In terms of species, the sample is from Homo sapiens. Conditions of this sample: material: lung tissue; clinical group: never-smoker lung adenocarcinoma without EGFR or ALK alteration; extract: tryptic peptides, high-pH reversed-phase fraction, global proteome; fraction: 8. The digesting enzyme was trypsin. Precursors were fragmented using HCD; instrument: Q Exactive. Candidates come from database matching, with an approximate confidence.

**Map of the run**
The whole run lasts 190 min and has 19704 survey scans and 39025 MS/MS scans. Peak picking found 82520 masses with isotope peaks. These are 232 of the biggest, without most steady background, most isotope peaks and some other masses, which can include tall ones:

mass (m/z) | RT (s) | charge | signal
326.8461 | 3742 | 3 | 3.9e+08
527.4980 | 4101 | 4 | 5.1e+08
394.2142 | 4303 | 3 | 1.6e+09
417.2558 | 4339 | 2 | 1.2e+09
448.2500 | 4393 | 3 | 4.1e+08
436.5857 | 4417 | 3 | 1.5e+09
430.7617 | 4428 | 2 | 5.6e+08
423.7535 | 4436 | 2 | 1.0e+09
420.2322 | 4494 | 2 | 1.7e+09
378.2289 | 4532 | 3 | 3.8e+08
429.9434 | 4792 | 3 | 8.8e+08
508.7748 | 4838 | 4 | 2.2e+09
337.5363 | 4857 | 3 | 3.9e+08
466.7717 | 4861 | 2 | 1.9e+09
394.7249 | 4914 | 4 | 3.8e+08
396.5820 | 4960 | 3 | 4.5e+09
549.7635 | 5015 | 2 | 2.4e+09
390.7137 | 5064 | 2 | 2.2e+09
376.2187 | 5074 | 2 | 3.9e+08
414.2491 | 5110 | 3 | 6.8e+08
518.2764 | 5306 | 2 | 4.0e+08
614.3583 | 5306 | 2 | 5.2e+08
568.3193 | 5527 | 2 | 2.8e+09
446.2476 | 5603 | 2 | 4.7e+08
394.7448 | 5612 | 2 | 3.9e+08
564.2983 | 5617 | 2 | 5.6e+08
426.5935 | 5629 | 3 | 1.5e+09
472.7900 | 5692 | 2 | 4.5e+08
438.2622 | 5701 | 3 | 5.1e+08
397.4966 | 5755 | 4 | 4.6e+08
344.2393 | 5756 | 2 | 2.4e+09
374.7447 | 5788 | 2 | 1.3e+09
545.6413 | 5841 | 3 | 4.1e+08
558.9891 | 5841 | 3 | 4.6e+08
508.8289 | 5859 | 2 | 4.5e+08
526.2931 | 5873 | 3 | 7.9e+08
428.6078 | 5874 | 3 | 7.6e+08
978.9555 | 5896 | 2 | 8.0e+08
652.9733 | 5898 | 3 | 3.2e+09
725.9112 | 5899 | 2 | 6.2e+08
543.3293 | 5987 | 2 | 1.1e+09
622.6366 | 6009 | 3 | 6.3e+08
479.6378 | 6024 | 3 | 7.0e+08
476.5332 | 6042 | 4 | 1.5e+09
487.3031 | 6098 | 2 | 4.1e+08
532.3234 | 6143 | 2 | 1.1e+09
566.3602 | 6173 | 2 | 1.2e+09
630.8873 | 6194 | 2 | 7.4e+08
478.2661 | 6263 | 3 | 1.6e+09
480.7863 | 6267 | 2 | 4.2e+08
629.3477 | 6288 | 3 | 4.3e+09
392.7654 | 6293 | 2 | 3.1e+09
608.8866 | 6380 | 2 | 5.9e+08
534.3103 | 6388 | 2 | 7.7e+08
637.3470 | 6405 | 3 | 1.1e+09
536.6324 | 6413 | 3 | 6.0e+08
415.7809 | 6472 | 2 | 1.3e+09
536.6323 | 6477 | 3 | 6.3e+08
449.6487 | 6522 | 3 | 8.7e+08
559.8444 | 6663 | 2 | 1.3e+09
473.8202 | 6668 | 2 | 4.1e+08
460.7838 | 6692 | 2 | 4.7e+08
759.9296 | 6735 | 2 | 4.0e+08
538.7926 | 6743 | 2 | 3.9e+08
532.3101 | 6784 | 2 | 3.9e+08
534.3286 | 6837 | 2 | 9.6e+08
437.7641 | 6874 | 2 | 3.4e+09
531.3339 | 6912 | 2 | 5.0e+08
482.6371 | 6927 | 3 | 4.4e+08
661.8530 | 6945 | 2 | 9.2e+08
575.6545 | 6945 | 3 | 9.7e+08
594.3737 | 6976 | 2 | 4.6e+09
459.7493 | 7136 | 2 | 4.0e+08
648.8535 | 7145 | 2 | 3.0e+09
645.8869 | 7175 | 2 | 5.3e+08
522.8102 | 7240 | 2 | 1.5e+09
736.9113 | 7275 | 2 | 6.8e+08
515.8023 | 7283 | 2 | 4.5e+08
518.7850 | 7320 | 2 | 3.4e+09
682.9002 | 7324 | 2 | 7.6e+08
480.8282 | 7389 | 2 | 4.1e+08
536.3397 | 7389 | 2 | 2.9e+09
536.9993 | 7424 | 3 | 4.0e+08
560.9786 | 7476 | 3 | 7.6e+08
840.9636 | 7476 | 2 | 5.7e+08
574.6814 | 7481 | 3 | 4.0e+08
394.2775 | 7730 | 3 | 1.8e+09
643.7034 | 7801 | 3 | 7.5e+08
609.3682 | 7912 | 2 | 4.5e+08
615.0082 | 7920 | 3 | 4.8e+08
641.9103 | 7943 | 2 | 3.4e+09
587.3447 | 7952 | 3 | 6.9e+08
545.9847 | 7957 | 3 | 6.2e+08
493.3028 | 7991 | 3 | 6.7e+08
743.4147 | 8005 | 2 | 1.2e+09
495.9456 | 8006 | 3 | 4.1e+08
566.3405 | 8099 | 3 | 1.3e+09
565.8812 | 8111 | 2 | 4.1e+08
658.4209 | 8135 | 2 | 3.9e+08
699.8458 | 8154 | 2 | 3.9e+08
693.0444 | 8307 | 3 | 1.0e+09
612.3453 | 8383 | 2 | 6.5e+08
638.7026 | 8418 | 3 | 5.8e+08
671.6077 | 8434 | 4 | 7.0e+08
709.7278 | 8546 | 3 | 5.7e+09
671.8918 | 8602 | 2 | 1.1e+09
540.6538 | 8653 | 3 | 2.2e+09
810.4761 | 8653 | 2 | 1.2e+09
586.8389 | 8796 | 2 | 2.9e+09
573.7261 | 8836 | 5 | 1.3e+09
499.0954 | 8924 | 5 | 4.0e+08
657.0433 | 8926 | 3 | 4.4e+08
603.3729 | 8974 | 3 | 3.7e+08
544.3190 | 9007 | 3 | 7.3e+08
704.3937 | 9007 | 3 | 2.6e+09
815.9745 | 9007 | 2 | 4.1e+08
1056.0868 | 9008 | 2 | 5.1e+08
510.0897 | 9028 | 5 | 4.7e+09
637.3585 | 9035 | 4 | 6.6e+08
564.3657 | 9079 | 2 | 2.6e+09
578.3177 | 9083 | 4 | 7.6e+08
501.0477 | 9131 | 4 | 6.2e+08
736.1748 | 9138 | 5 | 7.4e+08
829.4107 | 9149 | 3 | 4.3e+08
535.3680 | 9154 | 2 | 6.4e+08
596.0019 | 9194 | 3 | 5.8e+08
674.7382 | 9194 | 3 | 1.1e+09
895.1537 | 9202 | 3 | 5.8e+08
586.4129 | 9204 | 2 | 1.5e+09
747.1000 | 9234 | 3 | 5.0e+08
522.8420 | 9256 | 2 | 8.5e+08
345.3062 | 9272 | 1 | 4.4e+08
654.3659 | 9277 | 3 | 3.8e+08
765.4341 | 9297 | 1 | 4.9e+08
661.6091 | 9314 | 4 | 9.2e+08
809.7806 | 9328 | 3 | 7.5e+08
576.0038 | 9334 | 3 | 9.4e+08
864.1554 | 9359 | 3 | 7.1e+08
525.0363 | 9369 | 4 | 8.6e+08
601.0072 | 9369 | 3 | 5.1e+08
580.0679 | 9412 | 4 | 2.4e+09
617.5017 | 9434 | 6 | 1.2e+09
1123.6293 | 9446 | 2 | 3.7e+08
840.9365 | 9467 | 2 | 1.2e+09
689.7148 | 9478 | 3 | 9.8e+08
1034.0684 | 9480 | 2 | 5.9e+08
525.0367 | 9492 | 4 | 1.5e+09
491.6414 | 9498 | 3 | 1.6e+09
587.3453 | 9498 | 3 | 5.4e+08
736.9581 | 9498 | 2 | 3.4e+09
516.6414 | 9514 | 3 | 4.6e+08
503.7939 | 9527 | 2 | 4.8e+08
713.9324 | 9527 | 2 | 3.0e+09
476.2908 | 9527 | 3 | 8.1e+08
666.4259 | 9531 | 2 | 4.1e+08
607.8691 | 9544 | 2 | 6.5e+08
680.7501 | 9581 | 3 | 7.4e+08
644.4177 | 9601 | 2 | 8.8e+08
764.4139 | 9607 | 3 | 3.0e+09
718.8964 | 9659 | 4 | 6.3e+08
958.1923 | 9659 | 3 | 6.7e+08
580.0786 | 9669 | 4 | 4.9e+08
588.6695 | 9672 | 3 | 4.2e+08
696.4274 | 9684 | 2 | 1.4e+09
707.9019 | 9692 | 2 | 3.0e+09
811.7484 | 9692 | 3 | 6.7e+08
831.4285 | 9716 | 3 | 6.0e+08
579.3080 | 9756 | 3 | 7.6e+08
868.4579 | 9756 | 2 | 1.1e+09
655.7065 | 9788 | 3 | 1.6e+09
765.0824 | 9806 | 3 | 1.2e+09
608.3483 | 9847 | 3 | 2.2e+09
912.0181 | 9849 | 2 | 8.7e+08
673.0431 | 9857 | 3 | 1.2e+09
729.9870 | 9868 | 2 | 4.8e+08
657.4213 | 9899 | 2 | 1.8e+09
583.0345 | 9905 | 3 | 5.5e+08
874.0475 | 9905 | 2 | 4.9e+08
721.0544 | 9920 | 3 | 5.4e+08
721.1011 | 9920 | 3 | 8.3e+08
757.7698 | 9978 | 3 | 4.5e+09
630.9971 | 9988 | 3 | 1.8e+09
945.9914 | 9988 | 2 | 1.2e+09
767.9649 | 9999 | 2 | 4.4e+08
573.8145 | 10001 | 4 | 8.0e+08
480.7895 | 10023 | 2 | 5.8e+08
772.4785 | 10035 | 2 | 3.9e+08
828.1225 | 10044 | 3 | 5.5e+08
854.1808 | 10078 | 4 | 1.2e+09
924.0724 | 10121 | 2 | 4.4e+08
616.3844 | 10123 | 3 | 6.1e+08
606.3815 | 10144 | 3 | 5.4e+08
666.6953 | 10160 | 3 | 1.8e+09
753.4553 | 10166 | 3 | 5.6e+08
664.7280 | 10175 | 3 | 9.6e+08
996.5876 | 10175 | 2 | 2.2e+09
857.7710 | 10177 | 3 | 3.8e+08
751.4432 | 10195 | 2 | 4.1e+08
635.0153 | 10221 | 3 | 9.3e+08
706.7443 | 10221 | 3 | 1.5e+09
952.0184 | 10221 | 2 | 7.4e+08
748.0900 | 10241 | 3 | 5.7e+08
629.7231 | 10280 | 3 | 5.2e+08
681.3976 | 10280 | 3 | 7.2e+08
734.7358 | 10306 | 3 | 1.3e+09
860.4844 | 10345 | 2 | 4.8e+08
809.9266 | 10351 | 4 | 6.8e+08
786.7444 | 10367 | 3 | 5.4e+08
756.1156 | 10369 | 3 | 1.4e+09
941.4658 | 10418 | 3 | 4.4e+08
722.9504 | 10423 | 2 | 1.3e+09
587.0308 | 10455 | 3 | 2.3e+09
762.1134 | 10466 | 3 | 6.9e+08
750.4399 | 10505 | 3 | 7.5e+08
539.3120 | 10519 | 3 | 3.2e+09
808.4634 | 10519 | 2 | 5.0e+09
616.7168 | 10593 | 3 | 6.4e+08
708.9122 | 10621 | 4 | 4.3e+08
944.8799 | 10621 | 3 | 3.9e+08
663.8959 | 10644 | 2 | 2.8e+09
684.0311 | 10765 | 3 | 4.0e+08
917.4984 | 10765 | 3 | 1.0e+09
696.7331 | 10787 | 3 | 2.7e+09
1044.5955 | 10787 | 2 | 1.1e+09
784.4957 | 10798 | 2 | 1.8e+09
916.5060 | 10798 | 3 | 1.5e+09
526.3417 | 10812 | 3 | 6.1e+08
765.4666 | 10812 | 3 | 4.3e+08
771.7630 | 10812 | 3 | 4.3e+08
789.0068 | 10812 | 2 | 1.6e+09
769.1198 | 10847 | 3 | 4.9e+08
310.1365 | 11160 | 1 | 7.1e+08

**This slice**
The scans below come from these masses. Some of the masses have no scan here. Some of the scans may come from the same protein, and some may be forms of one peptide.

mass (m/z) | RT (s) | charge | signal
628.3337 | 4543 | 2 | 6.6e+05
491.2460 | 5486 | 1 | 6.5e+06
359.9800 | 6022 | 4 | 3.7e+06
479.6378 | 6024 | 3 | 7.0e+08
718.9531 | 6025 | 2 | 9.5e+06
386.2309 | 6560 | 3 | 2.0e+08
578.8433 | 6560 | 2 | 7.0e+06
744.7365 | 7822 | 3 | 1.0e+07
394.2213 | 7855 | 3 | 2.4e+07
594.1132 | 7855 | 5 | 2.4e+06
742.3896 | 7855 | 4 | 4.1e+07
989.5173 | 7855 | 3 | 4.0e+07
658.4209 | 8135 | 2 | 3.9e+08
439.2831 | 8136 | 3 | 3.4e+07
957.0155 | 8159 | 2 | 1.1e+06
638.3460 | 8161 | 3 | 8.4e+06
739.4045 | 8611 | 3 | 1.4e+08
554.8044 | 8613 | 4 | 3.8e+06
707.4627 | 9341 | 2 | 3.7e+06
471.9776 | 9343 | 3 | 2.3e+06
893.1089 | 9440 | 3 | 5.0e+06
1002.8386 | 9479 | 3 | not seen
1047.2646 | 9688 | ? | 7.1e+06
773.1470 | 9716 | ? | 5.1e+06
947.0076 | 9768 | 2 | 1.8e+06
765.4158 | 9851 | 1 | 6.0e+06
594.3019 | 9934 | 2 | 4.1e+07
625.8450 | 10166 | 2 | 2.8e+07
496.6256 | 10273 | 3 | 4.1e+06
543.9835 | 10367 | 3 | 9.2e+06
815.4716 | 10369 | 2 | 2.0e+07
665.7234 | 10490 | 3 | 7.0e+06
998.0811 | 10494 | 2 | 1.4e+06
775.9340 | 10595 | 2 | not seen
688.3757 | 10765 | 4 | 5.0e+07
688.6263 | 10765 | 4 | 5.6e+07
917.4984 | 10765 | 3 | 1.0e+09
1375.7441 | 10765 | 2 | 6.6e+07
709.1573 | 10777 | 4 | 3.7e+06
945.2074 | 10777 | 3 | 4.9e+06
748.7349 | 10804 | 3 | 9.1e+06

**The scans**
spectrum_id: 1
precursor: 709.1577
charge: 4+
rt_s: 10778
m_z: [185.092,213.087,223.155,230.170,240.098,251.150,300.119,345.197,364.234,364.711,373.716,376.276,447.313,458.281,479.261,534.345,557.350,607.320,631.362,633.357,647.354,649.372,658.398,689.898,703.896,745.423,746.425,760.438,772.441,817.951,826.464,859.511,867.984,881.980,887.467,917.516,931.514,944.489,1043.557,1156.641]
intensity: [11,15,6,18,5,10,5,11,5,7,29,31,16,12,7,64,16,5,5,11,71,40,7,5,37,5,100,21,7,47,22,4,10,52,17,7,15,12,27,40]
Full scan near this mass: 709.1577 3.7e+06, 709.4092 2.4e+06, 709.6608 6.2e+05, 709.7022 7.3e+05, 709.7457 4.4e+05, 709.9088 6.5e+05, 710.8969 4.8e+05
Fragment assignments: {"y1": 376.276, "y2": 447.313, "y3": 534.345, "y4": 649.372, "y5": 746.425, "y5++": 373.716, "y6": 859.511, "b1": 345.197, "b2": 458.281, "b3": 557.350, "b4": 658.398, "b5": 772.441, "b6": 887.467, "b7": 944.489, "b8": 1043.557, "b9": 1156.641, "b10++": 647.354, "b11++": 703.896, "b12++": 760.438, "b13++": 817.951, "b14++": 881.980, "b15++": 931.514, "y4-H2O": 631.362, "y5-H2O++": 364.711, "internal PD-CO": 185.092, "internal PD": 213.087, "internal IH-CO": 223.155, "internal IH": 251.150, "internal PDS": 300.119, "internal IHL": 364.234, "internal HLID": 479.261, "cleaved tag": 230.170}
Peptide matches:
#1 [+229.1629]-DIVTNN[+0.9840]GVIHLIDQVLIPDSAK[+229.1629] [confident, 98%]
Source protein: Periostin (POSTN, Q15063)

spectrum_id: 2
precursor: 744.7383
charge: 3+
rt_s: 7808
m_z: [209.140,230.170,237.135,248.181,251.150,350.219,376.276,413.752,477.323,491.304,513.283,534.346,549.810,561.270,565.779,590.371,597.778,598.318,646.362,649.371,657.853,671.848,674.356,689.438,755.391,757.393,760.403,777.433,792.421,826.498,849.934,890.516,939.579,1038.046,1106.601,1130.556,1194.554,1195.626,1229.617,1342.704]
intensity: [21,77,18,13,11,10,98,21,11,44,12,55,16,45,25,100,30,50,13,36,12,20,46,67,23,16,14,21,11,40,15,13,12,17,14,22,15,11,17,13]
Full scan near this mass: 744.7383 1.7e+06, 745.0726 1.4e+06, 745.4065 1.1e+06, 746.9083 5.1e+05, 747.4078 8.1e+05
Fragment assignments: {"y1": 376.276, "y2": 491.304, "y3": 590.371, "y4": 689.438, "y5": 826.498, "y5++": 413.752, "y6": 939.579, "b3": 561.270, "b4": 674.356, "b9": 1194.554, "b5-CH4SO": 757.393, "b9-CH4SO": 1130.556, "b10-CH4SO": 1229.617, "b11-CH4SO": 1342.704, "a4": 646.362, "internal HV-CO": 209.140, "internal HV": 237.135, "internal IH": 251.150, "internal VIH": 350.219, "cleaved tag": 230.170}
Peptide matches:
#1 [+229.1629]-ESDIM[+15.9949]TTNGVIHVVDK[+229.1629] [confident, 99%]
Source protein: Periostin (POSTN, Q15063)

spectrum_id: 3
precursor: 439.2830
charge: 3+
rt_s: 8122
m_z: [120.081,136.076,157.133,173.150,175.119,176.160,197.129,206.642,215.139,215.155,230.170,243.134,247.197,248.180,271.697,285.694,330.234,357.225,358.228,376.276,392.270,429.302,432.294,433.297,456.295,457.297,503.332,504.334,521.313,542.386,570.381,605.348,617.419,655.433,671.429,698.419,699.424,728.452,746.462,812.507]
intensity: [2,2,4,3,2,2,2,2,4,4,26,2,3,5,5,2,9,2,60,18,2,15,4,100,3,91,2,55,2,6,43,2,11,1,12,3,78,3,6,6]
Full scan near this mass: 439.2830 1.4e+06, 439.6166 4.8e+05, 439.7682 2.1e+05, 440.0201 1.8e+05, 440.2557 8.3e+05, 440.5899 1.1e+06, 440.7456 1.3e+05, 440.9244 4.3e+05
Fragment assignments: {"y1": 376.276, "y2": 433.297, "y3": 504.334, "y4": 617.419, "y5": 746.462, "b1": 358.228, "b2": 457.297, "b3": 570.381, "b4": 699.424, "b5": 812.507, "y5-H2O": 728.452, "a1": 330.234, "a2": 429.302, "a3": 542.386, "a4": 671.429, "internal IE-CO": 215.139, "internal IE": 243.134, "cleaved tag": 230.170}
Peptide matches:
#1 [+229.1629]-QVIELAGK[+229.1629] [confident, 99%]
Source protein: Periostin (POSTN, Q15063)

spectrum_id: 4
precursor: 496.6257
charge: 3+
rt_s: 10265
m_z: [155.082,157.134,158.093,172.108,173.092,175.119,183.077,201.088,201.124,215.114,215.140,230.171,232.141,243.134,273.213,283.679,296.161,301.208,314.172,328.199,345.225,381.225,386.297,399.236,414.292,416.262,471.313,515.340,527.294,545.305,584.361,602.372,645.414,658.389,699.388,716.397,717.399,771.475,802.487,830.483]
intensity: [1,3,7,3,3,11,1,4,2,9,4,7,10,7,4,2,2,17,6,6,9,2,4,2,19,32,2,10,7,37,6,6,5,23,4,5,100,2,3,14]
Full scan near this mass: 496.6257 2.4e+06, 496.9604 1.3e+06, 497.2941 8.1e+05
Fragment assignments: {"y1": 175.119, "y2": 232.141, "y3": 345.225, "y4": 416.262, "y5": 545.305, "y6": 658.389, "y7": 771.475, "b1": 301.208, "b2": 414.292, "b3": 515.340, "b4": 602.372, "b5": 717.399, "b6": 830.483, "y1-NH3": 158.093, "y2-NH3": 215.114, "y3-NH3": 328.199, "y4-NH3": 399.236, "y5-H2O": 527.294, "b4-H2O": 584.361, "b5-H2O": 699.388, "a1": 273.213, "a2": 386.297, "a6": 802.487, "internal EA-CO": 173.092, "internal EA-H2O": 183.077, "internal EA": 201.088, "internal IT": 215.140, "internal LE": 243.134, "internal LEA-H2O": 296.161, "internal LEA": 314.172, "cleaved tag": 230.171}
Peptide matches:
#1 [+229.1629]-AITSDILEALGR [confident, 99%]
Source protein: Periostin (POSTN, Q15063)

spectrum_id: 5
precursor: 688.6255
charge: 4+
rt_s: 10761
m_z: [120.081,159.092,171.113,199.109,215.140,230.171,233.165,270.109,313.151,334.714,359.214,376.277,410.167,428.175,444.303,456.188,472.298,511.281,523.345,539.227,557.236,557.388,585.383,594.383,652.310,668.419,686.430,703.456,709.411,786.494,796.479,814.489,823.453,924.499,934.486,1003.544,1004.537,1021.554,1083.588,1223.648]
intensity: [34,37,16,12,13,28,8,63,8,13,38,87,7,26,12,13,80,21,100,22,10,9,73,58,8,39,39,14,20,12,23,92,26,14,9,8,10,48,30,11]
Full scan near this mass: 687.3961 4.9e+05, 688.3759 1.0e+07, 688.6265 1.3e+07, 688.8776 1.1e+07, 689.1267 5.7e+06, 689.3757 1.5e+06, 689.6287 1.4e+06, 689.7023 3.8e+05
Fragment assignments: {"y1": 376.277, "y2": 523.345, "y3": 594.383, "y4": 709.411, "y5": 823.453, "y6": 924.499, "y7": 1021.554, "y7++": 511.281, "b1": 359.214, "b2": 472.298, "b3": 585.383, "b4": 686.430, "b5": 814.489, "b8": 1083.588, "y7-H2O": 1003.544, "b4-H2O": 668.419, "b5-H2O": 796.479, "a2": 444.303, "a3": 557.388, "a5": 786.494, "internal PT-CO": 171.113, "internal PT": 199.109, "internal LT": 215.140, "internal PGD": 270.109, "internal PTN": 313.151, "internal PGDW": 456.188, "internal PGDWT": 557.236, "immonium F": 120.081, "immonium W": 159.092, "cleaved tag": 230.171}
Peptide matches:
#1 [+229.1629]-ELLTQPGDWTLFVPTNDAFK[+229.1629] via the M+1 peak [confident, 99%]
Source protein: Periostin (POSTN, Q15063)

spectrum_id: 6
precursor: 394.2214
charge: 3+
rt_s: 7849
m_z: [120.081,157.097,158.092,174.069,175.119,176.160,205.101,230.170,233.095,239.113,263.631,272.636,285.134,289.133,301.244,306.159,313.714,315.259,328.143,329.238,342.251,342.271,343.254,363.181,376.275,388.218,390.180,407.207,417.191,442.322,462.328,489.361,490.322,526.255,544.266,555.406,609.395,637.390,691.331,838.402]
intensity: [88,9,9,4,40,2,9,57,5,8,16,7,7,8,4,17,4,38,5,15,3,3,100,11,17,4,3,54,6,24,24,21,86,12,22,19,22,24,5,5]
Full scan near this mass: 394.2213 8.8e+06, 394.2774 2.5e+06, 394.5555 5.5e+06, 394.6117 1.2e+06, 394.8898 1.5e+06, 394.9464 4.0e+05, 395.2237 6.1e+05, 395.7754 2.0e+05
Fragment assignments: {"y1": 175.119, "y2": 306.159, "y3": 407.207, "y4": 544.266, "y4++": 272.636, "y5": 691.331, "y6": 838.402, "b1": 343.254, "b2": 490.322, "b3": 637.390, "y1-NH3": 158.092, "y2-NH3": 289.133, "y3-NH3": 390.180, "y4-H2O": 526.255, "y4-H2O++": 263.631, "a1": 315.259, "a2": 462.328, "a3": 609.395, "precursor-H2O+++": 388.218, "internal TM-CO": 205.101, "internal TM": 233.095, "internal HT": 239.113, "internal FH": 285.134, "immonium F": 120.081, "cleaved tag": 230.170}
Peptide matches:
#1 [+229.1629]-LFFHTMR [confident, 99%]
Source protein: Transketolase (TKT, P29401)

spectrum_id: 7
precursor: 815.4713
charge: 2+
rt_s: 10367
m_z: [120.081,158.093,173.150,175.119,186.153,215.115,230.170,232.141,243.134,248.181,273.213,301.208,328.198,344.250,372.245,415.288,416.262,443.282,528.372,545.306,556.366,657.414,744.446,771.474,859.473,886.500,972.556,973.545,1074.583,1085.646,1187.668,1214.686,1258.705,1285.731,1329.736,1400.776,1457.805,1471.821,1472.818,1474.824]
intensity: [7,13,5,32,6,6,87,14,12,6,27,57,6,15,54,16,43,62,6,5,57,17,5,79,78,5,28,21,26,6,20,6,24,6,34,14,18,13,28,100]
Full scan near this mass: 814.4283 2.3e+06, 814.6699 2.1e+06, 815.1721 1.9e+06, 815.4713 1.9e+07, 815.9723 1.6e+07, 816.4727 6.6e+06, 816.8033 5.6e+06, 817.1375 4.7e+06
Relative to scan 4, the neutral mass is about 142.07 Da heavier. Shared peaks include that scan's b1, y1, y2, y4, y5 and y7. Moved by the same mass: scan 4's b2 to 556.366 (b4 here), b3 to 657.414 (b5 here), b4 to 744.446 (b6 here), b5 to 859.473 (b7 here), b6 to 972.556 (b8 here).
Fragment assignments: {"y1": 175.119, "y2": 232.141, "y4": 416.262, "y5": 545.306, "y7": 771.474, "y8": 886.500, "y10": 1074.583, "y11": 1187.668, "y12": 1258.705, "y13": 1329.736, "b1": 301.208, "b2": 372.245, "b3": 443.282, "b4": 556.366, "b5": 657.414, "b6": 744.446, "b7": 859.473, "b8": 972.556, "b9": 1085.646, "b10": 1214.686, "b11": 1285.731, "y1-NH3": 158.093, "y2-NH3": 215.115, "y3-NH3": 328.198, "a1": 273.213, "a2": 344.250, "a3": 415.288, "a4": 528.372, "internal LE": 243.134, "cleaved tag": 230.170}
Peptide matches:
#1 [+229.1629]-AAAITSDILEALGR [confident, 99%]
Source protein: Periostin (POSTN, Q15063)

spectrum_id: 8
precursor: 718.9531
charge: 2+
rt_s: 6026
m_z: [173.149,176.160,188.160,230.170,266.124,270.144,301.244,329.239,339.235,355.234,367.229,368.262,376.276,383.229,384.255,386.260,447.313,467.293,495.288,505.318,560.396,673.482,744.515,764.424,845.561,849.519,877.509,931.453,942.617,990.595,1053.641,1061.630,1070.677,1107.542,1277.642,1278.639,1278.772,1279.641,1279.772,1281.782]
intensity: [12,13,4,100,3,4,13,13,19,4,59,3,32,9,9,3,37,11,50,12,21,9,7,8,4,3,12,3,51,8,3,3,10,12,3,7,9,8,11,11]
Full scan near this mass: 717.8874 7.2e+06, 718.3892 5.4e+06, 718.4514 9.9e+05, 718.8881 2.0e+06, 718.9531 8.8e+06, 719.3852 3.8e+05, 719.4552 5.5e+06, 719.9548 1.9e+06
Fragment assignments: {"y1": 376.276, "y2": 447.313, "y3": 560.396, "y4": 673.482, "y5": 744.515, "y6": 845.561, "y7": 942.617, "y8": 1070.677, "b1": 367.229, "b2": 495.288, "b5": 764.424, "b6": 877.509, "b7": 990.595, "b8": 1061.630, "y8-NH3": 1053.641, "a1": 339.235, "a2": 467.293, "a6": 849.519, "internal PTA": 270.144, "internal PTAI": 383.229, "cleaved tag": 230.170}
Peptide matches:
#1 [+229.1629]-HQPTAIIAK[+229.1629] [confident, 99%]
Source protein: Transketolase (TKT, P29401)

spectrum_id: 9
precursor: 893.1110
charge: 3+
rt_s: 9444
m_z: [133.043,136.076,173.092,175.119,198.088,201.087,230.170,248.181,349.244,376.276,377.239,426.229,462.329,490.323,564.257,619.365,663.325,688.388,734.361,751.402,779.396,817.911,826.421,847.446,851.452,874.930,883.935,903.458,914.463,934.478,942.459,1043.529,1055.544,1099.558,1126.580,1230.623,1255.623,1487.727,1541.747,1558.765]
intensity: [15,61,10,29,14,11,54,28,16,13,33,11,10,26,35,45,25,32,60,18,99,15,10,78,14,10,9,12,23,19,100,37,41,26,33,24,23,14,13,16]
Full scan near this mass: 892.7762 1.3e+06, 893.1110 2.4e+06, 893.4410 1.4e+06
Fragment assignments: {"y1": 175.119, "y5": 564.257, "y6": 663.325, "y7": 734.361, "y8": 847.446, "y9": 934.478, "b1": 377.239, "b2": 490.323, "b3": 619.365, "b4": 779.396, "b5": 942.459, "b6": 1055.544, "b7": 1126.580, "b8": 1255.623, "y12-CH4SO": 1230.623, "y14-CH4SO": 1487.727, "y15-CH4SO": 1558.765, "a1": 349.244, "a2": 462.329, "a4": 751.402, "a5": 914.463, "internal AT": 173.092, "internal AE": 201.087, "immonium C(cam)": 133.043, "immonium Y": 136.076, "cleaved tag": 230.170}
Peptide matches:
#1 [+229.1629]-FIEC[+57.0215]YIAEQNM[+15.9949]VSIAVGC[+57.0215]ATR [probable, 90%]
Source protein: Transketolase (TKT, P29401)

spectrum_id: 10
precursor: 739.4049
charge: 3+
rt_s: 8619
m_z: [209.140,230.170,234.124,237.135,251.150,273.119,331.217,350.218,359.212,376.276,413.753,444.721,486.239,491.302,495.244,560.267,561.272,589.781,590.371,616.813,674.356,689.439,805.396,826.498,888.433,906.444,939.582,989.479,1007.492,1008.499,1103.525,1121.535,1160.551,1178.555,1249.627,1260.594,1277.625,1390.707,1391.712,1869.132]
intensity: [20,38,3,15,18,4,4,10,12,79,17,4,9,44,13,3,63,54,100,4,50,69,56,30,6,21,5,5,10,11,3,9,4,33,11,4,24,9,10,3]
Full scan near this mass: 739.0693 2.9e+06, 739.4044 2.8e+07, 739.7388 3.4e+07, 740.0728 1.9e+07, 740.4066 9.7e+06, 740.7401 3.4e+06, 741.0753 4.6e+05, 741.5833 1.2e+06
Against scan 2, this peptide measures about 16.00 Da lighter. Recurring here: scan 2's b4, y1, y2, y3, y4, y5, y5++ and y6. Shifted by that mass: that scan's b9 to 1178.555.
Fragment assignments: {"y1": 376.276, "y2": 491.302, "y3": 590.371, "y4": 689.439, "y5": 826.498, "y5++": 413.753, "y6": 939.582, "b1": 359.212, "b3": 561.272, "b4": 674.356, "b5": 805.396, "b6": 906.444, "b7": 1007.492, "b8": 1121.535, "b9": 1178.555, "b10": 1277.625, "b11": 1390.707, "b6-H2O": 888.433, "b7-H2O": 989.479, "b8-H2O": 1103.525, "b9-H2O": 1160.551, "b10-NH3": 1260.594, "a1": 331.217, "a10": 1249.627, "internal HV-CO": 209.140, "internal HV": 237.135, "internal IH": 251.150, "internal TNG": 273.119, "internal VIH": 350.218, "cleaved tag": 230.170, "b7 13C": 1008.499, "b11 13C": 1391.712}
Peptide matches:
#1 [+229.1629]-ESDIMTTNGVIHVVDK[+229.1629] [confident, 99%]
Source protein: Periostin (POSTN, Q15063)

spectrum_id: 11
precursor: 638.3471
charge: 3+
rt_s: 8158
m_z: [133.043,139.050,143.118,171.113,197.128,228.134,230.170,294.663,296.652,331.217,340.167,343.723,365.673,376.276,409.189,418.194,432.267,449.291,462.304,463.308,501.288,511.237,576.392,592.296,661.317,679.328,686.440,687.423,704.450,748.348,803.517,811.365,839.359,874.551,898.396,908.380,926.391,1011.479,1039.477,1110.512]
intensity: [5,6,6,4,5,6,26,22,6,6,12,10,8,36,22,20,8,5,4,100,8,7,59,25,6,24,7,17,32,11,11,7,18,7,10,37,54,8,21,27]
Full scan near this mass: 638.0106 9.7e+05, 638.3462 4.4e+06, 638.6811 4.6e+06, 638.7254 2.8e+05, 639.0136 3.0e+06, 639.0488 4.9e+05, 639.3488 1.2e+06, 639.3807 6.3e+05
Fragment assignments: {"y1": 376.276, "y2": 463.308, "y3": 576.392, "y4": 704.450, "y5": 803.517, "y6": 874.551, "b1": 331.217, "b2": 432.267, "b3": 592.296, "b4": 679.328, "b5": 839.359, "b6": 926.391, "b7": 1039.477, "b8": 1110.512, "y4-H2O": 686.440, "y4-NH3": 687.423, "y4-H2O++": 343.723, "b4-H2O": 661.317, "b6-H2O": 908.380, "a5": 811.365, "a6": 898.396, "a7": 1011.479, "internal AV-CO": 143.118, "internal AV": 171.113, "internal VQ": 228.134, "immonium C(cam)": 133.043, "cleaved tag": 230.170}
Peptide matches:
#1 [+229.1629]-TTC[+57.0215]SC[+57.0215]SLAVQLSK[+229.1629] [confident, 99%]
Source protein: ATPase GET3 (GET3, O43681)

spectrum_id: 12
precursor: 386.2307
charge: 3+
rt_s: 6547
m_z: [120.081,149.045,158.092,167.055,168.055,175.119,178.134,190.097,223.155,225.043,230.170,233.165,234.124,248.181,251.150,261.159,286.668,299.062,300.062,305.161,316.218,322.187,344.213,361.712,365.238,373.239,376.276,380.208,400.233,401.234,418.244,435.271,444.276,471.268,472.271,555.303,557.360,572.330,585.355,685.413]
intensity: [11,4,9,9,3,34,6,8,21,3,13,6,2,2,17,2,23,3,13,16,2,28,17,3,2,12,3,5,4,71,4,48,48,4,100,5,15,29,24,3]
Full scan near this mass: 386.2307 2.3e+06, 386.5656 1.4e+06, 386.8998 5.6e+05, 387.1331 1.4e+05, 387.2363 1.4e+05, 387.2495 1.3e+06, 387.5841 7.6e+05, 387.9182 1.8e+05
Fragment assignments: {"y1": 175.119, "y2": 322.187, "y3": 435.271, "y4": 572.330, "y4++": 286.668, "y5": 685.413, "b1": 344.213, "b2": 401.234, "b3": 472.271, "b4": 585.355, "b5++": 361.712, "y1-NH3": 158.092, "y2-NH3": 305.161, "y3-NH3": 418.244, "y4-NH3": 555.303, "a1": 316.218, "a2": 373.239, "a3": 444.276, "a4": 557.360, "internal IH-CO": 223.155, "internal IF-CO": 233.165, "internal IH": 251.150, "internal IF": 261.159, "immonium F": 120.081, "cleaved tag": 230.170}
Peptide matches:
#1 [+229.1629]-NGAIHIFR [confident, 99%]
Source protein: Periostin (POSTN, Q15063)

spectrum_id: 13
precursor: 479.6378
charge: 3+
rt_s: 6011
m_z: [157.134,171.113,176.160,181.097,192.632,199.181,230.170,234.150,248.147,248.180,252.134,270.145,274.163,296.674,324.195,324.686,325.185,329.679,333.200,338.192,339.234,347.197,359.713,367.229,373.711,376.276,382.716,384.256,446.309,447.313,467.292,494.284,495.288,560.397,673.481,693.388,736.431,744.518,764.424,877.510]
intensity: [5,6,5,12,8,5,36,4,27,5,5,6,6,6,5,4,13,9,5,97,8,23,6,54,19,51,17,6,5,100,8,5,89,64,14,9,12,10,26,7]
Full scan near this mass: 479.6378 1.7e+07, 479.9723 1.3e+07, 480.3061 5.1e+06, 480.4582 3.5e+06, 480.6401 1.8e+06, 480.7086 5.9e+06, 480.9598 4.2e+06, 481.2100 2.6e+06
The same neutral mass as scan 8, in a different charge state and at about the same time. Shared peaks include scan 8's b2, b5, b6, y1, y2, y3, y4 and y5.
Fragment assignments: {"y1": 376.276, "y2": 447.313, "y3": 560.397, "y4": 673.481, "y5": 744.518, "b1": 367.229, "b2": 495.288, "b2++": 248.147, "b3++": 296.674, "b4": 693.388, "b4++": 347.197, "b5": 764.424, "b5++": 382.716, "b6": 877.510, "b4-H2O++": 338.192, "b5-H2O++": 373.711, "a1": 339.234, "a2": 467.292, "a5": 736.431, "internal PTA-H2O": 252.134, "internal PTA": 270.145, "cleaved tag": 230.170}
Peptide matches:
#1 [+229.1629]-HQPTAIIAK[+229.1629] [confident, 99%]
Source protein: Transketolase (TKT, P29401)

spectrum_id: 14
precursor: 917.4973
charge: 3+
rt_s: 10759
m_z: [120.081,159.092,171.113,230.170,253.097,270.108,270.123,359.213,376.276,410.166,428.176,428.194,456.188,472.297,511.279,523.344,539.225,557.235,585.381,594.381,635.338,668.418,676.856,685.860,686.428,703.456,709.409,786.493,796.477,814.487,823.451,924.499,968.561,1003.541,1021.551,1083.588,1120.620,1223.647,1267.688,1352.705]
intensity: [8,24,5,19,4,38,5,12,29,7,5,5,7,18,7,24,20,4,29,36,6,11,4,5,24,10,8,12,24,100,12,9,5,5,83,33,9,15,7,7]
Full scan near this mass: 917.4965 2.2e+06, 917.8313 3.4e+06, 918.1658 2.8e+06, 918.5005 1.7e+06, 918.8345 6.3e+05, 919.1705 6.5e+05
Fragment assignments: {"y1": 376.276, "y2": 523.344, "y3": 594.381, "y4": 709.409, "y5": 823.451, "y6": 924.499, "y7": 1021.551, "y7++": 511.279, "y8": 1120.620, "y9": 1267.688, "b1": 359.213, "b2": 472.297, "b3": 585.381, "b4": 686.428, "b5": 814.487, "b7": 968.561, "b8": 1083.588, "y7-H2O": 1003.541, "b4-H2O": 668.418, "b5-H2O": 796.477, "b10-H2O": 1352.705, "a5": 786.493, "internal PGD": 270.108, "internal PTND": 428.176, "internal PGDW": 456.188, "internal PGDWT": 557.235, "immonium F": 120.081, "immonium W": 159.092, "cleaved tag": 230.170}
Peptide matches:
#1 [+229.1629]-ELLTQPGDWTLFVPTNDAFK[+229.1629] [confident, 99%]
Source protein: Periostin (POSTN, Q15063)

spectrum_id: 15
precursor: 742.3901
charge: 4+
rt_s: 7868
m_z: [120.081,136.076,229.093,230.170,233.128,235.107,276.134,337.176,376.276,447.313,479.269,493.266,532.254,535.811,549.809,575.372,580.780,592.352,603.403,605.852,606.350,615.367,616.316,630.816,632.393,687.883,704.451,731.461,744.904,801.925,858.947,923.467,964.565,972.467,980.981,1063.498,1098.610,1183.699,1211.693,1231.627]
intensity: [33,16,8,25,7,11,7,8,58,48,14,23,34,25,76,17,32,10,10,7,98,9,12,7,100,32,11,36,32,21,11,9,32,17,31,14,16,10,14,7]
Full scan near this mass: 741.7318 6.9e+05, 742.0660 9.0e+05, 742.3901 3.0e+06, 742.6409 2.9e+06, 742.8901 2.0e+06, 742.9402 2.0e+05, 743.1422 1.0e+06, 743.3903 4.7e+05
Fragment assignments: {"y1": 376.276, "y2": 447.313, "y3": 575.372, "y4": 632.393, "y5": 731.461, "b7++": 493.266, "b8": 1098.610, "b8++": 549.809, "b9": 1211.693, "b9++": 606.350, "b10++": 687.883, "b11++": 744.904, "b12++": 801.925, "b13++": 858.947, "b14++": 923.467, "b15++": 980.981, "y4-NH3": 615.367, "b15-NH3++": 972.467, "a9": 1183.699, "internal NN": 229.093, "internal FQ": 276.134, "immonium F": 120.081, "immonium Y": 136.076, "cleaved tag": 230.170}
Peptide matches:
#1 [+229.1629]-TSRPENAIIYNNNEDFQVGQAK[+229.1629] [confident, 99%]
Source protein: Transketolase (TKT, P29401)

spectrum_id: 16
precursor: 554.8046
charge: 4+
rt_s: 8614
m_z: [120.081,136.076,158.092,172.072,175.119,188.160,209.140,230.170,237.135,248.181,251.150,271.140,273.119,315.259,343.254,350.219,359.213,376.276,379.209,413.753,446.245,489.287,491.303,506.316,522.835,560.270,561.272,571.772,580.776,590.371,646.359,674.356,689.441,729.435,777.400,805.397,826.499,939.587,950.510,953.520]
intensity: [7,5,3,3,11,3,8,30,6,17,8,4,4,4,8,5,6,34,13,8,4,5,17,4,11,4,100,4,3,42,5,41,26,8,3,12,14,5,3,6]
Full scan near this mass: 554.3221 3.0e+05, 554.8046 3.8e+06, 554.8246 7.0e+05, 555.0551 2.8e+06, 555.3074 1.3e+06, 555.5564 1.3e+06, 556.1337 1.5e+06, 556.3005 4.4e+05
Same neutral mass as scan 10, in a different charge state and at about the same time. Shared peaks include that scan's b5, y1, y2, y3, y4, y5, y5++ and y6.
Fragment assignments: {"y1": 376.276, "y2": 491.303, "y3": 590.371, "y4": 689.441, "y5": 826.499, "y5++": 413.753, "y6": 939.587, "b1": 359.213, "b2": 446.245, "b3": 561.272, "b4": 674.356, "b5": 805.397, "a4": 646.359, "a5": 777.400, "internal NG": 172.072, "internal HV-CO": 209.140, "internal HV": 237.135, "internal IH": 251.150, "internal NGV": 271.140, "internal TNG": 273.119, "internal VIH": 350.219, "cleaved tag": 230.170}
Peptide matches:
#1 [+229.1629]-ESDIMTTNGVIHVVDK[+229.1629] [confident, 99%]
Source protein: Periostin (POSTN, Q15063)

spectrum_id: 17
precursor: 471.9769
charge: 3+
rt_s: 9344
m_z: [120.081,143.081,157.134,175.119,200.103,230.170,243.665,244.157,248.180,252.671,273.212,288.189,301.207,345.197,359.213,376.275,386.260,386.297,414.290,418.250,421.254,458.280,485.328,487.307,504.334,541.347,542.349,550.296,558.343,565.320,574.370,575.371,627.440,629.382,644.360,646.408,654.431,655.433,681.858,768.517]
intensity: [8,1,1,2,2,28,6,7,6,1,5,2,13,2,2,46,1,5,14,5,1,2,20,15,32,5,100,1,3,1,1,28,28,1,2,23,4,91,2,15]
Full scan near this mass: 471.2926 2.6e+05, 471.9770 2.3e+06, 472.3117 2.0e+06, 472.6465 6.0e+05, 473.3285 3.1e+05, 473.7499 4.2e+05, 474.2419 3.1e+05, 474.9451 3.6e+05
Fragment assignments: {"y1": 376.275, "y2": 504.334, "y2++": 252.671, "y3": 575.371, "y3++": 288.189, "y4": 646.408, "b1": 301.207, "b2": 414.290, "b3": 485.328, "b4": 542.349, "b5": 655.433, "b6": 768.517, "y2-NH3": 487.307, "y2-NH3++": 244.157, "y3-NH3": 558.343, "y4-NH3": 629.382, "a1": 273.212, "a2": 386.297, "a5": 627.440, "internal AA": 143.081, "internal AQ": 200.103, "cleaved tag": 230.170}
Peptide matches:
#1 [+229.1629]-ALAGLLAAQK[+229.1629] [confident, 99%]
Source protein: NAD-dependent malic enzyme, mitochondrial (ME2, P23368)

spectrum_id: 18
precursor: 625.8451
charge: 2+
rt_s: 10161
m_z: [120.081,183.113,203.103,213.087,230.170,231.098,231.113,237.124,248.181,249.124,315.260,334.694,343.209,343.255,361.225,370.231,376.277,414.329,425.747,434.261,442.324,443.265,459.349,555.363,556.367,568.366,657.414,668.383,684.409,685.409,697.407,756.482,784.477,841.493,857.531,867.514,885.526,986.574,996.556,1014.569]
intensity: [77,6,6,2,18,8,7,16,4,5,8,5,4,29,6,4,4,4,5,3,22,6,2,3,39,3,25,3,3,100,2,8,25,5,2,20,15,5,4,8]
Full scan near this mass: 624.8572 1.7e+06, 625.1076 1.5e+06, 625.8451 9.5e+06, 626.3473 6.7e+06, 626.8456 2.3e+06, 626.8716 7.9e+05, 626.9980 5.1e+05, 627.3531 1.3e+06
Fragment assignments: none made
Peptide matches: not identified

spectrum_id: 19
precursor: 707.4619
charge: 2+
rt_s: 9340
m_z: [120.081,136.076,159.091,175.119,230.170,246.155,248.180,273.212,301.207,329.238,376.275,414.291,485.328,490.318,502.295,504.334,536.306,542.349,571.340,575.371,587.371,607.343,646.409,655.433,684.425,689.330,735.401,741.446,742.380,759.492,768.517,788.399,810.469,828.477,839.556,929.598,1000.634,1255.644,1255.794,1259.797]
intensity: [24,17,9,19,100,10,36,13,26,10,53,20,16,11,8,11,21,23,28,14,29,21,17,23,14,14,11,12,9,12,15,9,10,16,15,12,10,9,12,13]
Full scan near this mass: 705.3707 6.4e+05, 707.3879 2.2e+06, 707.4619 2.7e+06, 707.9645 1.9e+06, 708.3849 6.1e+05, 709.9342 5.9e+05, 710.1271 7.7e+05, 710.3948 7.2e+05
Same neutral mass as scan 17, in a different charge state and at about the same time. Shared peaks include scan 17's b3, b4, b5, b6, y1, y2, y3 and y4.
Fragment assignments: {"y1": 376.275, "y2": 504.334, "y3": 575.371, "y4": 646.409, "y5": 759.492, "y7": 929.598, "y8": 1000.634, "b1": 301.207, "b2": 414.291, "b3": 485.328, "b4": 542.349, "b5": 655.433, "b6": 768.517, "b7": 839.556, "a1": 273.212, "cleaved tag": 230.170}
Peptide matches:
#1 [+229.1629]-ALAGLLAAQK[+229.1629] [confident, 99%]
Source protein: NAD-dependent malic enzyme, mitochondrial (ME2, P23368)

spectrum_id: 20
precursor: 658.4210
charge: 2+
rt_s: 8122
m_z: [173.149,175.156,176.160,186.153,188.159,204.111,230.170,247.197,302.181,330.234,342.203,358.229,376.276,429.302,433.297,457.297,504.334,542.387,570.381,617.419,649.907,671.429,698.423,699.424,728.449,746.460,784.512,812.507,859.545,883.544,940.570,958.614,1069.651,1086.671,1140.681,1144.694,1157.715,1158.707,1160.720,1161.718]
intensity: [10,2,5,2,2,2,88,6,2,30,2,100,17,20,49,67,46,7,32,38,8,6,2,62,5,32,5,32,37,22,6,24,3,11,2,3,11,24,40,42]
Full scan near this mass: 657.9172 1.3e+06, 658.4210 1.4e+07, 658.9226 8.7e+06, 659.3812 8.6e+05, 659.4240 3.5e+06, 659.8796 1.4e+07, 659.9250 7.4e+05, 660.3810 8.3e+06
The same neutral mass as scan 3, in a different charge state and at about the same time. The peaks in common include scan 3's b3, b4, b5, y1, y2, y3, y4 and y5.
Fragment assignments: {"y1": 376.276, "y2": 433.297, "y3": 504.334, "y4": 617.419, "y5": 746.460, "y6": 859.545, "y7": 958.614, "b1": 358.229, "b2": 457.297, "b3": 570.381, "b4": 699.424, "b5": 812.507, "b6": 883.544, "b7": 940.570, "y5-H2O": 728.449, "a1": 330.234, "a2": 429.302, "a3": 542.387, "a4": 671.429, "a5": 784.512, "precursor-NH3++": 649.907, "internal VIE": 342.203, "cleaved tag": 230.170}
Peptide matches:
#1 [+229.1629]-QVIELAGK[+229.1629] [confident, 99%]
Source protein: Periostin (POSTN, Q15063)

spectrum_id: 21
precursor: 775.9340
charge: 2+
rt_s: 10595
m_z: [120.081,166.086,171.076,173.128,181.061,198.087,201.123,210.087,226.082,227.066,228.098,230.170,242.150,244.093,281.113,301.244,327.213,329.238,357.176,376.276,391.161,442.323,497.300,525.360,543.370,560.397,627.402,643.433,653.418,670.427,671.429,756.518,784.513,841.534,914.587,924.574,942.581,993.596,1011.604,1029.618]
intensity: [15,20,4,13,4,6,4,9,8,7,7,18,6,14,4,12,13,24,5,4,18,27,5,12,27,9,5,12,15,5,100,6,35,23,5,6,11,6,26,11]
Fragment assignments: {"y1": 166.086, "y2": 281.113, "b1": 329.238, "b2": 442.323, "b3": 543.370, "b4": 671.429, "b5": 784.513, "b6": 841.534, "b7": 942.581, "b8": 1029.618, "y3-H2O": 391.161, "b3-H2O": 525.360, "b4-H2O": 653.418, "b7-H2O": 924.574, "b8-H2O": 1011.604, "a1": 301.244, "a4": 643.433, "a5": 756.518, "a7": 914.587, "internal SI-CO": 173.128, "internal SI": 201.123, "internal QI": 242.150, "internal QD": 244.093, "internal IQD": 357.176, "immonium F": 120.081, "cleaved tag": 230.170}
Peptide matches:
#1 [+229.1629]-VLTQIGTSIQDF [confident, 99%]
Source protein: Periostin (POSTN, Q15063)

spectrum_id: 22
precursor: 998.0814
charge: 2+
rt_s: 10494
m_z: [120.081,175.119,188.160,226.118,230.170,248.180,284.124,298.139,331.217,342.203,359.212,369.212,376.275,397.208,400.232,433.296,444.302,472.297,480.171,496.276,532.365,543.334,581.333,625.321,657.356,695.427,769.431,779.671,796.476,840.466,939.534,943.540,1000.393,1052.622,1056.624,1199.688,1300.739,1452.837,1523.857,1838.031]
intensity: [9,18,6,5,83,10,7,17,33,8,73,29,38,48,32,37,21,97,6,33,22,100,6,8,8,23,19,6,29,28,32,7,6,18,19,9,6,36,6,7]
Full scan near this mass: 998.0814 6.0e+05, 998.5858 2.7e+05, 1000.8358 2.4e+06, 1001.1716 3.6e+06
Fragment assignments: {"y1": 376.275, "y2": 433.296, "y3": 532.365, "y4": 695.427, "y5": 796.476, "y6": 943.540, "y7": 1056.624, "y11": 1452.837, "y12": 1523.857, "b1": 359.212, "b2": 472.297, "b3": 543.334, "b5": 769.431, "b6": 840.466, "b7": 939.534, "b8": 1052.622, "b9": 1199.688, "b10": 1300.739, "a1": 331.217, "a2": 444.302, "internal APE": 298.139, "internal PEAV": 397.208, "internal PEAVLF": 657.356, "immonium F": 120.081, "cleaved tag": 230.170}
Peptide matches:
#1 [+229.1629]-ELAPEAVLFTYVGK[+229.1629] [confident, 99%]
Source protein: Fatty-acid amide hydrolase 1 (FAAH, O00519)

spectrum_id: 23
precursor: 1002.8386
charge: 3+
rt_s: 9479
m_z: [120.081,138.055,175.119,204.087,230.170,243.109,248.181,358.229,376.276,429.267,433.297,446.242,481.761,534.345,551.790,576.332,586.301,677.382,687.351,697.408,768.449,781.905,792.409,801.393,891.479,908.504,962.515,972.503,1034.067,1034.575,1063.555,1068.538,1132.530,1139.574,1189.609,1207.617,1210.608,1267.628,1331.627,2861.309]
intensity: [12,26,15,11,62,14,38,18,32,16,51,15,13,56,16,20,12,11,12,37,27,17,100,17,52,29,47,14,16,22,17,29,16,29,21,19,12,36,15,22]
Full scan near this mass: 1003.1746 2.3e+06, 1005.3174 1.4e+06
Fragment assignments: {"y1": 376.276, "y2": 433.297, "y3": 534.345, "y4": 697.408, "y5": 768.449, "y7": 972.503, "y8": 1132.530, "y11": 1331.627, "b1": 358.229, "b2": 429.267, "b3": 576.332, "b4": 677.382, "b5": 792.409, "b6": 891.479, "b7": 962.515, "b8": 1063.555, "b10": 1207.617, "y7-CH4SO": 908.504, "y8-CH4SO": 1068.538, "y9-CH4SO": 1139.574, "y10-CH4SO": 1210.608, "y11-CH4SO": 1267.628, "b10-H2O": 1189.609, "internal GQG": 243.109, "immonium F": 120.081, "cleaved tag": 230.170}
Peptide matches:
#1 [+229.1629]-QAFTDVATGSLGQGLGAAC[+57.0215]GM[+15.9949]AYTGK[+229.1629] [confident, 99%]
Source protein: Transketolase (TKT, P29401)

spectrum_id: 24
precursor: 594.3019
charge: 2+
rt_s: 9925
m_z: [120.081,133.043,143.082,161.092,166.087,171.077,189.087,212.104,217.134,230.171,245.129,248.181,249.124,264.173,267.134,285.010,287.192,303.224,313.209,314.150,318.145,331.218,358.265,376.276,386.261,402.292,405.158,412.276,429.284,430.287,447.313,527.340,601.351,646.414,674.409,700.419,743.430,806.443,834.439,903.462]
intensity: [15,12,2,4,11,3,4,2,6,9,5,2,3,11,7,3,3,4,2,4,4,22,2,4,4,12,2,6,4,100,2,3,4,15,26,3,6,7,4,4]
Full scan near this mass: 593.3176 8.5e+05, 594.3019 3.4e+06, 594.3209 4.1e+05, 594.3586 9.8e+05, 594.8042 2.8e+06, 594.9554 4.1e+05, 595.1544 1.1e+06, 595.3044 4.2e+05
Fragment assignments: {"y1": 166.087, "y2": 267.134, "b1": 331.218, "b2": 430.287, "b3": 527.340, "b4": 674.409, "b5": 834.439, "y2-H2O": 249.124, "b2-H2O": 412.276, "b6-H2O": 903.462, "a1": 303.224, "a2": 402.292, "a4": 646.414, "a5": 806.443, "internal ST-CO": 161.092, "internal ST-H2O": 171.077, "internal ST": 189.087, "internal PF-CO": 217.134, "internal PF": 245.129, "internal PFC[+57.0215]": 405.158, "immonium F": 120.081, "immonium C(cam)": 133.043, "cleaved tag": 230.171}
Peptide matches:
#1 [+229.1629]-TVPFC[+57.0215]STF [confident, 99%]
Source protein: Transketolase (TKT, P29401)

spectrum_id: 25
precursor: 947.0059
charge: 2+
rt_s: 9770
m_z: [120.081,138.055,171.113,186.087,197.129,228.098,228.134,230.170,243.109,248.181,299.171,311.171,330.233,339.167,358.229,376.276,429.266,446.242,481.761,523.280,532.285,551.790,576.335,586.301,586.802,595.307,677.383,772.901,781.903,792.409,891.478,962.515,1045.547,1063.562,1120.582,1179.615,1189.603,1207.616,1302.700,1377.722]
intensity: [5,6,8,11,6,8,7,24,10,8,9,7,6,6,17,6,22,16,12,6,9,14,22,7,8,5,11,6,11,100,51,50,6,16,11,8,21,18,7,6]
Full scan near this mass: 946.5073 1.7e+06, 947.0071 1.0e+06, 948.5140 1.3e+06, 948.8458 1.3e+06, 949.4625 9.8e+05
Against scan 23, this peptide measures about 1113.50 Da lighter. Recurring here: scan 23's b2, b3, b4, b5, b6, b7, b8 and b10.
Fragment assignments: {"b1": 358.229, "b2": 429.266, "b3": 576.335, "b4": 677.383, "b5": 792.409, "b6": 891.478, "b7": 962.515, "b8": 1063.562, "b9": 1120.582, "b10": 1207.616, "b12": 1377.722, "b8-H2O": 1045.547, "b10-H2O": 1189.603, "b11-H2O": 1302.700, "a1": 330.233, "a10": 1179.615, "internal VA": 171.113, "internal GQ": 186.087, "internal GLG": 228.134, "internal GQG": 243.109, "internal LGQ": 299.171, "immonium F": 120.081, "cleaved tag": 230.170}
Peptide matches:
#1 [+229.1629]-QAFTDVATGSLGQGLGAA [probable, 90%]
Source protein: Transketolase (TKT, P29401)

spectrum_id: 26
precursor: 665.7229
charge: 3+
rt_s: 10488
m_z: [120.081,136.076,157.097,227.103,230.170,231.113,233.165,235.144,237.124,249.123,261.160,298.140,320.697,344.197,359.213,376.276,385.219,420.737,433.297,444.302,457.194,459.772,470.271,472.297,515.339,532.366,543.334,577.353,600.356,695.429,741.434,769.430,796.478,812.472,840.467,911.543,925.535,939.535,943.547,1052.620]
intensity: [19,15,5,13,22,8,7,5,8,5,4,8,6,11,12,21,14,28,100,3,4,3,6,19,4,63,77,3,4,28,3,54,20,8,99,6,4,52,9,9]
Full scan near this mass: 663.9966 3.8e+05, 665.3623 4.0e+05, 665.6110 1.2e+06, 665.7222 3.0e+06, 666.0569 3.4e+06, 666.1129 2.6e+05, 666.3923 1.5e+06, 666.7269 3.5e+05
The same neutral mass as scan 22, at another charge and at about the same time. Recurring here: that scan's b7, b8, y1, y2, y3, y4, y5 and y6.
Fragment assignments: {"y1": 376.276, "y2": 433.297, "y3": 532.366, "y4": 695.429, "y5": 796.478, "y6": 943.547, "b1": 359.213, "b2": 472.297, "b3": 543.334, "b5": 769.430, "b6": 840.467, "b7": 939.535, "b8": 1052.620, "y6-H2O": 925.535, "a2": 444.302, "a3": 515.339, "a5": 741.434, "a6": 812.472, "a7": 911.543, "internal VG": 157.097, "internal PE": 227.103, "internal FT-H2O": 231.113, "internal LF-CO": 233.165, "internal FT": 249.123, "internal LF": 261.160, "internal APE": 298.140, "immonium F": 120.081, "immonium Y": 136.076, "cleaved tag": 230.170}
Peptide matches:
#1 [+229.1629]-ELAPEAVLFTYVGK[+229.1629] [confident, 99%]
Source protein: Fatty-acid amide hydrolase 1 (FAAH, O00519)

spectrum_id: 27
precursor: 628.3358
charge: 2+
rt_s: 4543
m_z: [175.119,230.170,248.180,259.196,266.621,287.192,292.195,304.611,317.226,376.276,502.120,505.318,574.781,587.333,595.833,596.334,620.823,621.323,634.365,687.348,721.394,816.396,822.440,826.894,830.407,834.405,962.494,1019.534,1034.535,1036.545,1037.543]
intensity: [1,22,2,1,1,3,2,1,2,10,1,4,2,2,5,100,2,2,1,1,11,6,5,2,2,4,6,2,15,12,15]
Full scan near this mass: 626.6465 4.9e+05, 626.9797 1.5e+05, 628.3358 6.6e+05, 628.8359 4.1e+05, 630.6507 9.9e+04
Fragment assignments: {"y1": 376.276, "y2": 505.318, "y3": 634.365, "y4": 721.394, "y5": 822.440, "b1": 287.192, "b5-CH4SO": 687.348, "b6-CH4SO": 816.396, "a1": 259.196, "precursor-CH4SO++": 596.334, "cleaved tag": 230.170}
Peptide matches:
#1 [+229.1629]-GM[+15.9949]TSEEK[+229.1629] [probable, 90%]
Source protein: Periostin (POSTN, Q15063)

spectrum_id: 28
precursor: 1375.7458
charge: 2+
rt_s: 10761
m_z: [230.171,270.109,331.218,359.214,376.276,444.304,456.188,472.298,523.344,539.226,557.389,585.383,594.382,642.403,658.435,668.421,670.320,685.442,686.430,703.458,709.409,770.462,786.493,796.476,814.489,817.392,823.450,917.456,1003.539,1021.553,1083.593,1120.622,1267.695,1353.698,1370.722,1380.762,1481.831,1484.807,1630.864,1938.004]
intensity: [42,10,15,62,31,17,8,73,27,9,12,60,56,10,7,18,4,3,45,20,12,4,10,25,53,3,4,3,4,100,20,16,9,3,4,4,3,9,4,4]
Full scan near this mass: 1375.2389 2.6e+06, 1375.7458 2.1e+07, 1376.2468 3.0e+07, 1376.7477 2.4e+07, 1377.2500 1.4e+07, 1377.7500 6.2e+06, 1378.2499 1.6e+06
The same neutral mass as scan 14, at another charge and at about the same time. Shared peaks include scan 14's y1, y2, y3, y4, y5, y7, y8 and y9.
Fragment assignments: {"y1": 376.276, "y2": 523.344, "y3": 594.382, "y4": 709.409, "y5": 823.450, "y7": 1021.553, "y8": 1120.622, "y9": 1267.695, "y11": 1481.831, "b1": 359.214, "b2": 472.298, "b3": 585.383, "b4": 686.430, "b5": 814.489, "b8": 1083.593, "b10": 1370.722, "b12": 1630.864, "y7-H2O": 1003.539, "b4-H2O": 668.421, "b5-H2O": 796.476, "b10-NH3": 1353.698, "a1": 331.218, "a2": 444.304, "a3": 557.389, "a4": 658.435, "a5": 786.493, "internal PGD": 270.109, "internal PGDW": 456.188, "internal PGDWTL": 670.320, "cleaved tag": 230.171}
Peptide matches:
#1 [+229.1629]-ELLTQPGDWTLFVPTNDAFK[+229.1629] [confident, 99%]
Source protein: Periostin (POSTN, Q15063)

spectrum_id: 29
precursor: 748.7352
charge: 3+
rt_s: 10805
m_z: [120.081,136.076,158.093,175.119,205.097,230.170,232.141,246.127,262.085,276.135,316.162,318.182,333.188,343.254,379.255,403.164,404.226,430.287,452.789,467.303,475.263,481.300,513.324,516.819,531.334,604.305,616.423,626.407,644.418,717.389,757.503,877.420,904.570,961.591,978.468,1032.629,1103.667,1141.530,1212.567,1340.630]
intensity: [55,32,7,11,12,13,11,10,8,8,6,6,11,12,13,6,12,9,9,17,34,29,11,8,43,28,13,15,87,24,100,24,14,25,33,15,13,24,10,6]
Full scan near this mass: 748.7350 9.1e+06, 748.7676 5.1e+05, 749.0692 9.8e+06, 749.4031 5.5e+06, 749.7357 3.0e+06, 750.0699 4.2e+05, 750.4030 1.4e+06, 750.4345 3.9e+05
Fragment assignments: {"y1": 175.119, "y2": 232.141, "y3": 333.188, "y4": 404.226, "y5": 475.263, "y6": 604.305, "y7": 717.389, "y8": 877.420, "y9": 978.468, "y10": 1141.530, "y11": 1212.567, "y13": 1340.630, "b1": 343.254, "b2": 430.287, "b3": 531.334, "b4": 644.418, "b5": 757.503, "b6": 904.570, "b7": 961.591, "b8": 1032.629, "b9": 1103.667, "y1-NH3": 158.093, "y3-NH3": 316.162, "b3-H2O": 513.324, "b4-H2O": 626.407, "a4": 616.423, "internal FG": 205.097, "internal TC[+57.0215]": 262.085, "internal FGA": 276.135, "internal LFG": 318.182, "internal C[+57.0215]LE": 403.164, "immonium F": 120.081, "immonium Y": 136.076, "cleaved tag": 230.170}
Peptide matches:
#1 [+229.1629]-ISTILFGAAYTC[+57.0215]LEAATGR [confident, 99%]
Source protein: Aminopeptidase B (RNPEP, Q9H4A4)

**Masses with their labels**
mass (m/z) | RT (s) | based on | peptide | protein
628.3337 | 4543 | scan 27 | [+229.1629]-GM[+15.9949]TSEEK[+229.1629] | POSTN
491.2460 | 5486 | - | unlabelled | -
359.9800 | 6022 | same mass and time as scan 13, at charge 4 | [+229.1629]-HQPTAIIAK[+229.1629] | TKT
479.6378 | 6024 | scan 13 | [+229.1629]-HQPTAIIAK[+229.1629] | TKT
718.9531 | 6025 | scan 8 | [+229.1629]-HQPTAIIAK[+229.1629] | TKT
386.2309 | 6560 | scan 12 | [+229.1629]-NGAIHIFR | POSTN
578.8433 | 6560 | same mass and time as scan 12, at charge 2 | [+229.1629]-NGAIHIFR | POSTN
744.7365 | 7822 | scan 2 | [+229.1629]-ESDIM[+15.9949]TTNGVIHVVDK[+229.1629] | POSTN
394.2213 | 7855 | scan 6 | [+229.1629]-LFFHTMR | TKT
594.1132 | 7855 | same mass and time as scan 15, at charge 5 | [+229.1629]-TSRPENAIIYNNNEDFQVGQAK[+229.1629] | TKT
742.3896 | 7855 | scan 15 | [+229.1629]-TSRPENAIIYNNNEDFQVGQAK[+229.1629] | TKT
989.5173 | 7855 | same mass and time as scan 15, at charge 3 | [+229.1629]-TSRPENAIIYNNNEDFQVGQAK[+229.1629] | TKT
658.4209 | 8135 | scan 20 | [+229.1629]-QVIELAGK[+229.1629] | POSTN
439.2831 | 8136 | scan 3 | [+229.1629]-QVIELAGK[+229.1629] | POSTN
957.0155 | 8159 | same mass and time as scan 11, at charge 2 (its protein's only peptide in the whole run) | [+229.1629]-TTC[+57.0215]SC[+57.0215]SLAVQLSK[+229.1629] | GET3 (rests on one peptide)
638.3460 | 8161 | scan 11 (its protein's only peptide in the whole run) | [+229.1629]-TTC[+57.0215]SC[+57.0215]SLAVQLSK[+229.1629] | GET3 (rests on one peptide)
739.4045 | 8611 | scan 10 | [+229.1629]-ESDIMTTNGVIHVVDK[+229.1629] | POSTN
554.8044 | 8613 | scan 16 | [+229.1629]-ESDIMTTNGVIHVVDK[+229.1629] | POSTN
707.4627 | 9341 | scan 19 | [+229.1629]-ALAGLLAAQK[+229.1629] | ME2
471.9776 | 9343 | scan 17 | [+229.1629]-ALAGLLAAQK[+229.1629] | ME2
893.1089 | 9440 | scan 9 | [+229.1629]-FIEC[+57.0215]YIAEQNM[+15.9949]VSIAVGC[+57.0215]ATR | TKT
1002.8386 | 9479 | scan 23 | [+229.1629]-QAFTDVATGSLGQGLGAAC[+57.0215]GM[+15.9949]AYTGK[+229.1629] | TKT
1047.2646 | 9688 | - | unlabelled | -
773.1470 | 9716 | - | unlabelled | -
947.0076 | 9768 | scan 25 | [+229.1629]-QAFTDVATGSLGQGLGAA | TKT
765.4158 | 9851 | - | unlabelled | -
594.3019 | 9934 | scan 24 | [+229.1629]-TVPFC[+57.0215]STF | TKT
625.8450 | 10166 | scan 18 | unlabelled | -
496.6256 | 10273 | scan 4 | [+229.1629]-AITSDILEALGR | POSTN
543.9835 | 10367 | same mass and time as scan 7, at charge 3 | [+229.1629]-AAAITSDILEALGR | POSTN
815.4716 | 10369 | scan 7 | [+229.1629]-AAAITSDILEALGR | POSTN
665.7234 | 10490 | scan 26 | [+229.1629]-ELAPEAVLFTYVGK[+229.1629] | FAAH
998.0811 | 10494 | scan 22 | [+229.1629]-ELAPEAVLFTYVGK[+229.1629] | FAAH
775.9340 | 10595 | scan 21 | [+229.1629]-VLTQIGTSIQDF | POSTN
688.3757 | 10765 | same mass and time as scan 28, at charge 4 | [+229.1629]-ELLTQPGDWTLFVPTNDAFK[+229.1629] | POSTN
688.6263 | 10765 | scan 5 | [+229.1629]-ELLTQPGDWTLFVPTNDAFK[+229.1629] via the M+1 peak | POSTN
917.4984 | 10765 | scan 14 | [+229.1629]-ELLTQPGDWTLFVPTNDAFK[+229.1629] | POSTN
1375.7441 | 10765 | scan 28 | [+229.1629]-ELLTQPGDWTLFVPTNDAFK[+229.1629] | POSTN
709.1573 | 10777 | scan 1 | [+229.1629]-DIVTNN[+0.9840]GVIHLIDQVLIPDSAK[+229.1629] | POSTN
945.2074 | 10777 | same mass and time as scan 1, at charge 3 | [+229.1629]-DIVTNN[+0.9840]GVIHLIDQVLIPDSAK[+229.1629] | POSTN
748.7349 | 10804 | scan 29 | [+229.1629]-ISTILFGAAYTC[+57.0215]LEAATGR | RNPEP

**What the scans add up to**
- Scans 1, 2, 3, 4, 5, 7, 10, 12, 14, 16, 20, 21, 27 and 28: 9 peptides of Periostin (POSTN, Q15063). These scans cover residues 229-240, 252-265, 350-379, 482-489, 523-549 and 611-626 of its 836 residues.
- Scans 6, 8, 9, 13, 15, 23, 24 and 25: 7 peptides of Transketolase (TKT, P29401). These scans cover residues 51-57, 115-140, 233-241, 359-379, 382-389 and 472-493 of its 623 residues.